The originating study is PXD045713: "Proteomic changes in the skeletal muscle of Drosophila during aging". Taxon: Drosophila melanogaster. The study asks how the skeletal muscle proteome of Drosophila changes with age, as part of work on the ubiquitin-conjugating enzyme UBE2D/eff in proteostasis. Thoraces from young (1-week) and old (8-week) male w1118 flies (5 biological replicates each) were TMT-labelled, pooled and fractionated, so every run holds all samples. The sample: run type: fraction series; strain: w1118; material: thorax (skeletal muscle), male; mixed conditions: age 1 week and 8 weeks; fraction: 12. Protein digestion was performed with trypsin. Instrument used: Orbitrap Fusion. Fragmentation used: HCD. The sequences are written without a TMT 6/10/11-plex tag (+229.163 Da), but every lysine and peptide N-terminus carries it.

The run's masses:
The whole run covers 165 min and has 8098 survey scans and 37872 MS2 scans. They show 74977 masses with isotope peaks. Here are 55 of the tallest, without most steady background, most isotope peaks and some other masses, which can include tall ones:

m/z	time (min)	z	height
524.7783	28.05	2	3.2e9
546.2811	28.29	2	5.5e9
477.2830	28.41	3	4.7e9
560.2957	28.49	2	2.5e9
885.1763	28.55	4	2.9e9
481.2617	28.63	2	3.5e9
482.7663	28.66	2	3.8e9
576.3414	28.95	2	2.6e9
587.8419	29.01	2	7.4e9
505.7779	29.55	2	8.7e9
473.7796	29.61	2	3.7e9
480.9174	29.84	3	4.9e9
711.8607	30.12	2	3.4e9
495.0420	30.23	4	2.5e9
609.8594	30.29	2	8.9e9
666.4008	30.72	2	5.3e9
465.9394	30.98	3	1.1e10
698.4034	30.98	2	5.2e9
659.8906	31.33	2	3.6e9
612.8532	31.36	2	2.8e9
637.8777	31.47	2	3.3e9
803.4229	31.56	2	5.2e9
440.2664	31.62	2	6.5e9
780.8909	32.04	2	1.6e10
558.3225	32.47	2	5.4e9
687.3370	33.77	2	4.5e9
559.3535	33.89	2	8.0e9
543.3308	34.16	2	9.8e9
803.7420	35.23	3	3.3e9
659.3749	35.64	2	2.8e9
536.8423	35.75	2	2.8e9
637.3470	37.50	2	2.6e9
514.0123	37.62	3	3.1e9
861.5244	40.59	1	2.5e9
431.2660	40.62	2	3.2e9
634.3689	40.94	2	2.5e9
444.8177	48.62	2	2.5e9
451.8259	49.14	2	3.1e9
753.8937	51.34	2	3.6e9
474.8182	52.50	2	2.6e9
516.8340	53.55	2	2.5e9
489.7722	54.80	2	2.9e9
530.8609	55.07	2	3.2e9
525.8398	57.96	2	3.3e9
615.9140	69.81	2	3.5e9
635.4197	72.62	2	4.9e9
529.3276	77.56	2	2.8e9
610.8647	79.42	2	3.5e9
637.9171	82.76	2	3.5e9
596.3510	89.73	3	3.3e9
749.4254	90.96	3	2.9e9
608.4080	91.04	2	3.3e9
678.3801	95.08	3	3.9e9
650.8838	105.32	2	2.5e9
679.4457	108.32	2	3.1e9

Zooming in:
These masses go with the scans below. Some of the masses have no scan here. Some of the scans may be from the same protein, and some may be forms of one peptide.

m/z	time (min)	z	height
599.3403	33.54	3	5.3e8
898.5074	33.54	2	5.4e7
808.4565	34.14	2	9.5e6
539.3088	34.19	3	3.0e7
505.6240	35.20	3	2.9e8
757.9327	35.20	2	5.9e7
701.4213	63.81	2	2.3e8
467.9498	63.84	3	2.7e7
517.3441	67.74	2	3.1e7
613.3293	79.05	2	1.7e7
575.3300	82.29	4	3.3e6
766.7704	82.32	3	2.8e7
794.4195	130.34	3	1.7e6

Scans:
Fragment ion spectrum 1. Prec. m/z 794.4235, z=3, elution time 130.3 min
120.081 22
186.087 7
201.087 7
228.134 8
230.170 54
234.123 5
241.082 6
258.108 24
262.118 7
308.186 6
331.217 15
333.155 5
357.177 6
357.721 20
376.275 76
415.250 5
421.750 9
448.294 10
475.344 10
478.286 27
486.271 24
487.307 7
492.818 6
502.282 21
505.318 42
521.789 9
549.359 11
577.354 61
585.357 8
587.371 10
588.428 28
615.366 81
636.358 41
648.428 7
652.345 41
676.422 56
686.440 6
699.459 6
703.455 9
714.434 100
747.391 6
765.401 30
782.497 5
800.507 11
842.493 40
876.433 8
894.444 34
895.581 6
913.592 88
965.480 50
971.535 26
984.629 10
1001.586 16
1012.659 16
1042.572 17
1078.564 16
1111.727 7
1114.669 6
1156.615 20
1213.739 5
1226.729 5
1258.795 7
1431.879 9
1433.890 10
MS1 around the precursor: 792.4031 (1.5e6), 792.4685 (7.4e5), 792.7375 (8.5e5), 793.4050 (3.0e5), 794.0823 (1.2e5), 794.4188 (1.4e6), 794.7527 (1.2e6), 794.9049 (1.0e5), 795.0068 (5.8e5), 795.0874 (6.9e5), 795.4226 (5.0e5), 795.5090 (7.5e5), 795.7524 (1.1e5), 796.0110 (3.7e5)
Ions assigned:
mz,ion
120.081,imm. F
186.087,AN internal
201.087,EA internal
228.134,VQ internal
230.170,tag ion
234.123,NF-CO internal
258.108,QE internal
262.118,NF internal
333.155,ANF internal
357.177,VQE internal
376.275,y1
415.250,b2
487.307,y2-H2O
502.282,b3
505.318,y2
587.371,a4
615.366,b4
636.358,y3
686.440,a5
714.434,b5
747.391,y4-H2O
765.401,y4
842.493,b6
876.433,y5-H2O
894.444,y5
965.480,y6
971.535,b7
1042.572,b8
1078.564,y7
1156.615,b9
Best match: ANSLVQEANFLAEEMEK, 90%

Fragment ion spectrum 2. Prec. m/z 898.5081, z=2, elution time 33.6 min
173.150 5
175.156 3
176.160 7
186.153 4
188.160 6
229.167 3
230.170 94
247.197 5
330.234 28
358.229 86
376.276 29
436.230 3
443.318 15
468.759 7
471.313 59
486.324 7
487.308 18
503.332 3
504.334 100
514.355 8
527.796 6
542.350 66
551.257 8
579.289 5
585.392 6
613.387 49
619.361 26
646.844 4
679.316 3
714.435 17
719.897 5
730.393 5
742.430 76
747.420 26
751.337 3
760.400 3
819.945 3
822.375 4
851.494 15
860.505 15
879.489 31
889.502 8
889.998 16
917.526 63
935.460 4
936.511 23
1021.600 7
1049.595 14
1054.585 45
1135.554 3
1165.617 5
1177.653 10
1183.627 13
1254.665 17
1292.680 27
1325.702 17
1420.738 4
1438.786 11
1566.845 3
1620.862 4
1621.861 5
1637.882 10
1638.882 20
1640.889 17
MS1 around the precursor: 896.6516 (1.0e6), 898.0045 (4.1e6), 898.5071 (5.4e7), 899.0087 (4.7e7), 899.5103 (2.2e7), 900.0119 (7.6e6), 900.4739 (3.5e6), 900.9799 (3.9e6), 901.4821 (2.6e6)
Ions assigned:
mz,ion
230.170,tag ion
330.234,a1
358.229,b1
376.276,y1
436.230,HGLQ internal
443.318,a2
468.759,b7^2+
471.313,b2
486.324,y2-H2O
487.308,y2-NH3
504.334,y2
514.355,a3
527.796,y7^2+
542.350,b3
585.392,a4
613.387,b4
619.361,y3
646.844,b10^2+
714.435,a5
719.897,y11^2+
730.393,y4-NH3
742.430,b5
747.420,y4
851.494,a6
860.505,y5
879.489,b6
889.502,parent-H2O^2+
889.998,parent-NH3^2+
917.526,y6
936.511,b7
1021.600,a8
1049.595,b8
1054.585,y7
1165.617,y8-H2O
1177.653,b9
1183.627,y8
1254.665,y9
1292.680,b10
1325.702,y10
1420.738,b11
1438.786,y11
Best match: QLAAEHGLQDQK, 99%

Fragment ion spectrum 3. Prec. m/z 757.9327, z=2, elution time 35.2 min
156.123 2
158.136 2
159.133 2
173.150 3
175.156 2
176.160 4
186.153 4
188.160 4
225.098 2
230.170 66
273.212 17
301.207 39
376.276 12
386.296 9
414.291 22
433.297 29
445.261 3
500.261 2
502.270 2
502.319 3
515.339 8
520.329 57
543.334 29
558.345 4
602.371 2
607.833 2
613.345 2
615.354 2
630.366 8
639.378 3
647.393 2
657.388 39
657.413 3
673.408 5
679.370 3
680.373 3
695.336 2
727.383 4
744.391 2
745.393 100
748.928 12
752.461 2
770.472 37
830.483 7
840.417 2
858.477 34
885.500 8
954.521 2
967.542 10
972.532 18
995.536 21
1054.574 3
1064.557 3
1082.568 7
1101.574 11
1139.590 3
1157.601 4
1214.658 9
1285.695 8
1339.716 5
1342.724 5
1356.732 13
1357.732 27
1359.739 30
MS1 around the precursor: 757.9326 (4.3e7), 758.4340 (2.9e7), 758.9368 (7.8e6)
Ions assigned:
mz,ion
225.098,HS internal
230.170,tag ion
273.212,a1
301.207,b1
376.276,y1
386.296,a2
414.291,b2
433.297,y2
502.319,y3-H2O
515.339,a3
520.329,y3
543.334,b3
602.371,a4
607.833,y9^2+
630.366,b4
639.378,y4-H2O
657.388,y4
727.383,b5-H2O
745.393,b5
748.928,parent-H2O^2+
752.461,y5-H2O
770.472,y5
830.483,a6
858.477,b6
885.500,y6
954.521,y7-H2O
967.542,a7
972.532,y7
995.536,b7
1054.574,a8
1064.557,b8-H2O
1082.568,b8
1101.574,y8
1139.590,b9
1214.658,y9
Best match: ALESDLHSGK, 99%

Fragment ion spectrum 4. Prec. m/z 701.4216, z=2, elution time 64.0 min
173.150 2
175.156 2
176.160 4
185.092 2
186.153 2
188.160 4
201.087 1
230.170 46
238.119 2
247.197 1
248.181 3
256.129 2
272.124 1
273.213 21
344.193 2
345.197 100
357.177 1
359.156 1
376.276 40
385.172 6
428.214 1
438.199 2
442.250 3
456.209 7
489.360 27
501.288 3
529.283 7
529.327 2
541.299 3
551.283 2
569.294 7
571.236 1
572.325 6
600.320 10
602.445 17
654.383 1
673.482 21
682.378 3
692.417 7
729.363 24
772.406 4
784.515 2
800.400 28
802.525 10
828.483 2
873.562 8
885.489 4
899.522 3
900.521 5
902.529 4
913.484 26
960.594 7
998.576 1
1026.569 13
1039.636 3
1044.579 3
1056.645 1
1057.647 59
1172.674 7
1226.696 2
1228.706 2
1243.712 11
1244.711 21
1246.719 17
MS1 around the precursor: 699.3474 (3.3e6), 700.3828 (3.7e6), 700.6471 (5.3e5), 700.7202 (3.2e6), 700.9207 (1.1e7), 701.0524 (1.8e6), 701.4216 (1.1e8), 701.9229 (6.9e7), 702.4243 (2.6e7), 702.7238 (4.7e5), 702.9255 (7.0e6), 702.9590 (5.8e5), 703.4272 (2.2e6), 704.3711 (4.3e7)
Ions assigned:
mz,ion
185.092,PS internal
201.087,AE internal
230.170,tag ion
238.119,PSA-H2O internal
256.129,PSA internal
272.124,AEA internal
345.197,b1
359.156,SAEA internal
376.276,y1
385.172,PSAE internal
442.250,b2
456.209,PSAEA internal
489.360,y2
501.288,a3
529.283,b3
529.327,y8^2+
569.294,PSAEAL internal
572.325,a4
600.320,b4
602.445,y3
673.482,y4
692.417,parent-H2O^2+
729.363,b5
772.406,a6
784.515,y5-H2O
800.400,b6
802.525,y5
873.562,y6
885.489,a7
913.484,b7
960.594,y7
998.576,a8
1026.569,b8
1039.636,y8-H2O
1057.647,y8
Best match: DPSAEALLK, 99%

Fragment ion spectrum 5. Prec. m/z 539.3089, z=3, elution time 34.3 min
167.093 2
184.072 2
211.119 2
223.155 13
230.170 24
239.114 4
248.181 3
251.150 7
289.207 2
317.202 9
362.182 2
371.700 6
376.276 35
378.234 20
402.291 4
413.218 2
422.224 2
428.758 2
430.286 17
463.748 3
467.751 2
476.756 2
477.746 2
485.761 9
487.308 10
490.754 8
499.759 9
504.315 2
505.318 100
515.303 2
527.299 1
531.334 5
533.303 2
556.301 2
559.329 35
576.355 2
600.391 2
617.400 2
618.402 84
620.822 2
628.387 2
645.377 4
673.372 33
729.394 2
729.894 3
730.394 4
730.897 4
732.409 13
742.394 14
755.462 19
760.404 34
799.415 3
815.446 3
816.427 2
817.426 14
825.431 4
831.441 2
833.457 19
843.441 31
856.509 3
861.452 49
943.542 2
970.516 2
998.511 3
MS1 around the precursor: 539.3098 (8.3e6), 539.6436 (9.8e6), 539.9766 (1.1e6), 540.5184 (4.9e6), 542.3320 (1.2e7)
Ions assigned:
mz,ion
211.119,TH-CO internal
223.155,HI-CO internal
230.170,tag ion
239.114,TH internal
251.150,HI internal
289.207,a1
317.202,b1
376.276,y1
378.234,y4^2+
402.291,a2
428.758,y5^2+
430.286,b2
487.308,y2-H2O
490.754,b7-H2O^2+
499.759,b7^2+
505.318,y2
531.334,a3
533.303,parent-H2O^3+
556.301,b8^2+
559.329,b3
600.391,y3-H2O
618.402,y3
620.822,b9^2+
645.377,a4
673.372,b4
732.409,a5
742.394,b5-H2O
755.462,y4
760.404,b5
833.457,a6
843.441,b6-H2O
856.509,y5
861.452,b6
943.542,y6
970.516,a7
998.511,b7
Best match: SLENSTHIEK, 99%

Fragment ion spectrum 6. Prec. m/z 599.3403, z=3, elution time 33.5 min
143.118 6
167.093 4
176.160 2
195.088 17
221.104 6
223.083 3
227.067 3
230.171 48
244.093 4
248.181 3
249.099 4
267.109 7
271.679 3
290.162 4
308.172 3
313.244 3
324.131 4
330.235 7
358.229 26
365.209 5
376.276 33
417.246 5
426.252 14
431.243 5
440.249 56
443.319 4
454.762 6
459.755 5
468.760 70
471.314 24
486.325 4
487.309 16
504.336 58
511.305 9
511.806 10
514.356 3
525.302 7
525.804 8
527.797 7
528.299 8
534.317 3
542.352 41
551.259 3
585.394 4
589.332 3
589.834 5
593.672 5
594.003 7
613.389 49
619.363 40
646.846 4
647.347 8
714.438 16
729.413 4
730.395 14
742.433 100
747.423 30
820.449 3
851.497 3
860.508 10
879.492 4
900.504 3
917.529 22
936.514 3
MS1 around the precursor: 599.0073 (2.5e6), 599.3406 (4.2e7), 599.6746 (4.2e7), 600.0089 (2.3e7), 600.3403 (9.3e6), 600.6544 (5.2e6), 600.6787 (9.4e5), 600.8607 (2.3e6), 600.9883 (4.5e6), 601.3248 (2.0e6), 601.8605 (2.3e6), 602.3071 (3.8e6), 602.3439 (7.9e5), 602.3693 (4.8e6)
The same neutral mass as scan 2, at another charge and at about the same time. Recurring here: that scan's b10^2+, y1, y2, y3, y4, y5, y6 and y7^2+.
Ions assigned:
mz,ion
167.093,HG-CO internal
195.088,HG internal
230.171,tag ion
244.093,QD internal
249.099,EH-H2O internal
267.109,EH internal
308.172,HGL internal
324.131,EHG internal
330.235,a1
358.229,b1
365.209,y4-H2O^2+
376.276,y1
431.243,b6-H2O^2+
440.249,b6^2+
443.319,a2
459.755,b7-H2O^2+
468.760,b7^2+
471.314,b2
486.325,y2-H2O
487.309,y2-NH3
504.336,y2
514.356,a3
525.302,b8^2+
525.804,b8^2+ isotope
527.797,y7^2+
528.299,y7^2+ isotope
542.352,b3
585.394,a4
589.332,b9^2+
593.672,parent-NH3^3+
594.003,parent-NH3^3+ isotope
613.389,b4
619.363,y3
646.846,b10^2+
714.438,a5
729.413,y4-H2O
730.395,y4-NH3
742.433,b5
747.423,y4
851.497,a6
860.508,y5
879.492,b6
900.504,y6-NH3
917.529,y6
936.514,b7
Best match: QLAAEHGLQDQK, 99%

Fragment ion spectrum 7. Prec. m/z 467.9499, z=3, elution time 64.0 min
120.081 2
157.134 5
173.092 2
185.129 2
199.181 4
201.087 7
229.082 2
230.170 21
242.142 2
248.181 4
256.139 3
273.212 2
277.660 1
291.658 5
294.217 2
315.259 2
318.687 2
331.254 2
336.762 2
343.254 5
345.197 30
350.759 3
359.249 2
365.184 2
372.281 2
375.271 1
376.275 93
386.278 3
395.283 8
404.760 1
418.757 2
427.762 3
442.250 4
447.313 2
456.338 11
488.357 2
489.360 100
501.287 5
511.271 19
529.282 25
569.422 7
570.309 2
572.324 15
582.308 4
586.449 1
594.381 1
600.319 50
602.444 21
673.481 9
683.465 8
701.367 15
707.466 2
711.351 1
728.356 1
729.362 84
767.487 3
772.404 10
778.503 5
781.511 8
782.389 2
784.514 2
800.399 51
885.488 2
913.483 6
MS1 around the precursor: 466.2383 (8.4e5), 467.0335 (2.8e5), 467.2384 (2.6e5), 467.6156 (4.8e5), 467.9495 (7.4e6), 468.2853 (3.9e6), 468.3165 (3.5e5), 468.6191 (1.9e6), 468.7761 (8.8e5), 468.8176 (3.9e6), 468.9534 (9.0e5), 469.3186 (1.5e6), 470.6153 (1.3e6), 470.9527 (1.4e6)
The same neutral mass as scan 4, at another charge and at about the same time. Shared peaks include scan 4's b4, b5, b6, b7, y1, y2, y3 and y4.
Ions assigned:
mz,ion
157.134,AL-CO internal
173.092,AE-CO internal
185.129,AL internal
201.087,AE internal
230.170,tag ion
345.197,b1
359.249,y1-NH3
376.275,y1
442.250,b2
489.360,y2
501.287,a3
511.271,b3-H2O
529.282,b3
572.324,a4
582.308,b4-H2O
600.319,b4
602.444,y3
673.481,y4
701.367,a5
711.351,b5-H2O
729.362,b5
772.404,a6
782.389,b6-H2O
784.514,y5-H2O
800.399,b6
885.488,a7
913.483,b7
Best match: DPSAEALLK, 99%

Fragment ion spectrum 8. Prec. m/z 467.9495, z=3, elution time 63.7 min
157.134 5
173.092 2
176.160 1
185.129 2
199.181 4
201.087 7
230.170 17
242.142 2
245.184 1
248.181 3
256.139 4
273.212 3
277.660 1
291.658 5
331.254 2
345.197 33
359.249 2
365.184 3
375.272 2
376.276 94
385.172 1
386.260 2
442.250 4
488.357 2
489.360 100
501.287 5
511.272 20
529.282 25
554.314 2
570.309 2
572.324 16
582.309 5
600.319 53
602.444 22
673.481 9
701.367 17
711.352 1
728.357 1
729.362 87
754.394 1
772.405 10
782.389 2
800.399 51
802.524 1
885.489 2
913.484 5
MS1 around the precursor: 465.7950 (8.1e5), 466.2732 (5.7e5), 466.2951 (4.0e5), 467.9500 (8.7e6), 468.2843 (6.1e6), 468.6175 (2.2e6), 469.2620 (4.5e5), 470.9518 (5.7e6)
The same precursor as scan 7 and at about the same time. Shared peaks include scan 7's b4, b5, b6, b7, y1, y2, y3 and y4.
Ions assigned:
mz,ion
157.134,AL-CO internal
173.092,AE-CO internal
185.129,AL internal
201.087,AE internal
230.170,tag ion
245.184,y2^2+
345.197,b1
359.249,y1-NH3
376.276,y1
385.172,PSAE internal
442.250,b2
489.360,y2
501.287,a3
511.272,b3-H2O
529.282,b3
572.324,a4
582.309,b4-H2O
600.319,b4
602.444,y3
673.481,y4
701.367,a5
711.352,b5-H2O
729.362,b5
772.405,a6
782.389,b6-H2O
800.399,b6
802.524,y5
885.489,a7
913.484,b7
Best match: DPSAEALLK, 99%

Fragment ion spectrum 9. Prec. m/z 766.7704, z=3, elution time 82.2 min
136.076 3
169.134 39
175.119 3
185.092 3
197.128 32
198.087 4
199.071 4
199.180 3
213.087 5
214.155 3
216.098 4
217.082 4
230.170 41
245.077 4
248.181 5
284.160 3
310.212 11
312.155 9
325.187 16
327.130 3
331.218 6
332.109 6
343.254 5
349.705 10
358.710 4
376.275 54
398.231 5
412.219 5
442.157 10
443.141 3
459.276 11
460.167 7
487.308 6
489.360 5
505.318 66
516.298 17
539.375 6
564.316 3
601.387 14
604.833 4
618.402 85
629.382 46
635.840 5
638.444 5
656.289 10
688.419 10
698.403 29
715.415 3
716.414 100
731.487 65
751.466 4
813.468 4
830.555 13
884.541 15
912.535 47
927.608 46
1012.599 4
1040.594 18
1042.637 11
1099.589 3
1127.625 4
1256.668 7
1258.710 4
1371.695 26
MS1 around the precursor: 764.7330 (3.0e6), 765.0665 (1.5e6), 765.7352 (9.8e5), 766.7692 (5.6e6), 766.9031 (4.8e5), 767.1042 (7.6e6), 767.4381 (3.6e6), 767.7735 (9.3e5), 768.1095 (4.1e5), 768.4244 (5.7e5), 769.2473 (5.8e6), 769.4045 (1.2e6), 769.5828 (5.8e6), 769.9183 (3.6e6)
Ions assigned:
mz,ion
169.134,PV-CO internal
185.092,SP internal
197.128,PV internal
198.087,QS-H2O internal
199.071,SE-H2O internal
213.087,DP internal
216.098,QS internal
217.082,SE internal
230.170,tag ion
245.077,ED internal
284.160,SPV internal
310.212,PVI internal
312.155,DPV internal
325.187,PVQ internal
331.218,b1
332.109,SED internal
376.275,y1
412.219,SPVQ internal
459.276,b2
460.167,QSED internal
487.308,y2-H2O
505.318,y2
516.298,b3
601.387,a4
618.402,y3
629.382,b4
656.289,PVQSED internal
688.419,a5
698.403,b5-H2O
716.414,b5
731.487,y4
813.468,b6
830.555,y5
884.541,a7
912.535,b7
927.608,y6
1012.599,a8
1040.594,b8
1042.637,y7
1127.625,b9
1256.668,b10
1258.710,y9
1371.695,b11
Best match: TQGLSPVQSEDPVIIEK, 99%

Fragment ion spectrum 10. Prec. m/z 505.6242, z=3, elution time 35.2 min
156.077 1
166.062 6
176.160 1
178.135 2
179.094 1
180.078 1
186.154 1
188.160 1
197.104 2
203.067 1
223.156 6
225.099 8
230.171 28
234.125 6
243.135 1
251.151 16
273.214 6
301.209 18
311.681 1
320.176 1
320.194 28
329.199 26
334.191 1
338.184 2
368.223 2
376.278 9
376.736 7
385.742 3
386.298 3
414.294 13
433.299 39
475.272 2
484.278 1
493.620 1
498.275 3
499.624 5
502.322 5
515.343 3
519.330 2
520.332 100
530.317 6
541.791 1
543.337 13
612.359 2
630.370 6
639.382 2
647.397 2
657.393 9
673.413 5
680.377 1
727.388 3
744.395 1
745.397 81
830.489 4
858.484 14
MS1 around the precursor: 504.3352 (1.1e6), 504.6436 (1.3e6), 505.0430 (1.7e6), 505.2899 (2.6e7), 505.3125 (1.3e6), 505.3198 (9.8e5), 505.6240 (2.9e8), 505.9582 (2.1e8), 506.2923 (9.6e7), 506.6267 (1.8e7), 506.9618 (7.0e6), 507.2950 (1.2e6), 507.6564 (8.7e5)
Same neutral mass as scan 3, in a different charge state and at about the same time. Recurring here: scan 3's b3, b4, b5, b6, y1, y2, y3 and y4.
Ions assigned:
mz,ion
197.104,HS-CO internal
203.067,SD internal
223.156,LH-CO internal
225.099,HS internal
230.171,tag ion
243.135,LE internal
251.151,LH internal
273.214,a1
301.209,b1
320.176,LHS-H2O internal
320.194,y4-H2O^2+
329.199,y4^2+
338.184,LHS internal
376.278,y1
376.736,y5-H2O^2+
385.742,y5^2+
386.298,a2
414.294,b2
433.299,y2
498.275,b7^2+
499.624,parent-H2O^3+
502.322,y3-H2O
515.343,a3
520.332,y3
541.791,b8^2+
543.337,b3
612.359,b4-H2O
630.370,b4
639.382,y4-H2O
657.393,y4
727.388,b5-H2O
745.397,b5
830.489,a6
858.484,b6
Best match: ALESDLHSGK, 99%

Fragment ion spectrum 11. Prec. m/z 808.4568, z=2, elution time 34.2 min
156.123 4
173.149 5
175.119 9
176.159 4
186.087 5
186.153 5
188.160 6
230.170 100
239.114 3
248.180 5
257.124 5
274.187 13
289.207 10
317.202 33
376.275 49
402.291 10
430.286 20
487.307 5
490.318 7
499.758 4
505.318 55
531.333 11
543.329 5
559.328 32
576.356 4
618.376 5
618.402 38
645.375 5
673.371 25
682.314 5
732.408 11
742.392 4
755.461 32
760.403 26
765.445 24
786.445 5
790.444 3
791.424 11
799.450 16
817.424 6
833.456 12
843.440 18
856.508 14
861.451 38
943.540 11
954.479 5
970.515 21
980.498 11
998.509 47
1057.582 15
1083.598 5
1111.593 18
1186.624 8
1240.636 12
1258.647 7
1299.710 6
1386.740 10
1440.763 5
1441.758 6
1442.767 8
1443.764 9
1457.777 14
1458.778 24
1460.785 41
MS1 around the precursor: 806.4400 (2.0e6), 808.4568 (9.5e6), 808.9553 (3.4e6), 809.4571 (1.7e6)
Same neutral mass as scan 5, in a different charge state and at about the same time. Recurring here: that scan's b7, b7^2+, y1, y2, y3, y4, y5 and y6.
Ions assigned:
mz,ion
230.170,tag ion
239.114,TH internal
289.207,a1
317.202,b1
376.275,y1
402.291,a2
430.286,b2
487.307,y2-H2O
499.758,b7^2+
505.318,y2
531.333,a3
559.328,b3
618.402,y3
645.375,a4
673.371,b4
732.408,a5
742.392,b5-H2O
755.461,y4
760.403,b5
799.450,parent-H2O^2+
833.456,a6
843.440,b6-H2O
856.508,y5
861.451,b6
943.540,y6
970.515,a7
980.498,b7-H2O
998.509,b7
1057.582,y7
1083.598,a8
1111.593,b8
1186.624,y8
1240.636,b9
1299.710,y9
Best match: SLENSTHIEK, 99%

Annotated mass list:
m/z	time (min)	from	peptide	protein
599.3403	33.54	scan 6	QLAAEHGLQDQK	LD37516p (Q9VC06)
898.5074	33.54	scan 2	QLAAEHGLQDQK	LD37516p (Q9VC06)
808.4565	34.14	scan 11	SLENSTHIEK	LD37516p (Q9VC06)
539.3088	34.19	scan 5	SLENSTHIEK	LD37516p (Q9VC06)
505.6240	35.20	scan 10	ALESDLHSGK	LD37516p (Q9VC06)
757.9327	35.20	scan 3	ALESDLHSGK	LD37516p (Q9VC06)
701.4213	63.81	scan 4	DPSAEALLK	LD37516p (Q9VC06)
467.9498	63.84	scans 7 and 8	DPSAEALLK	LD37516p (Q9VC06)
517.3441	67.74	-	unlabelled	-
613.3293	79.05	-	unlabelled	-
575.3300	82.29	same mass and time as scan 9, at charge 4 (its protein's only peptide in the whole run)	TQGLSPVQSEDPVIIEK	eas (rests on one peptide)
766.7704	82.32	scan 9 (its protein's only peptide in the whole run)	TQGLSPVQSEDPVIIEK	eas (rests on one peptide)
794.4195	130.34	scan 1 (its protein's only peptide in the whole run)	ANSLVQEANFLAEEMEK	Khc-73 (rests on one peptide)

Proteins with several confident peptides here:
- Scans 2, 3, 4, 5, 6, 7, 8, 10 and 11: 4 peptides of LD37516p (Dmel\CG11771, Q9VC06). These scans cover residues 83-92, 292-301, 381-392 and 708-716 of its 730 residues.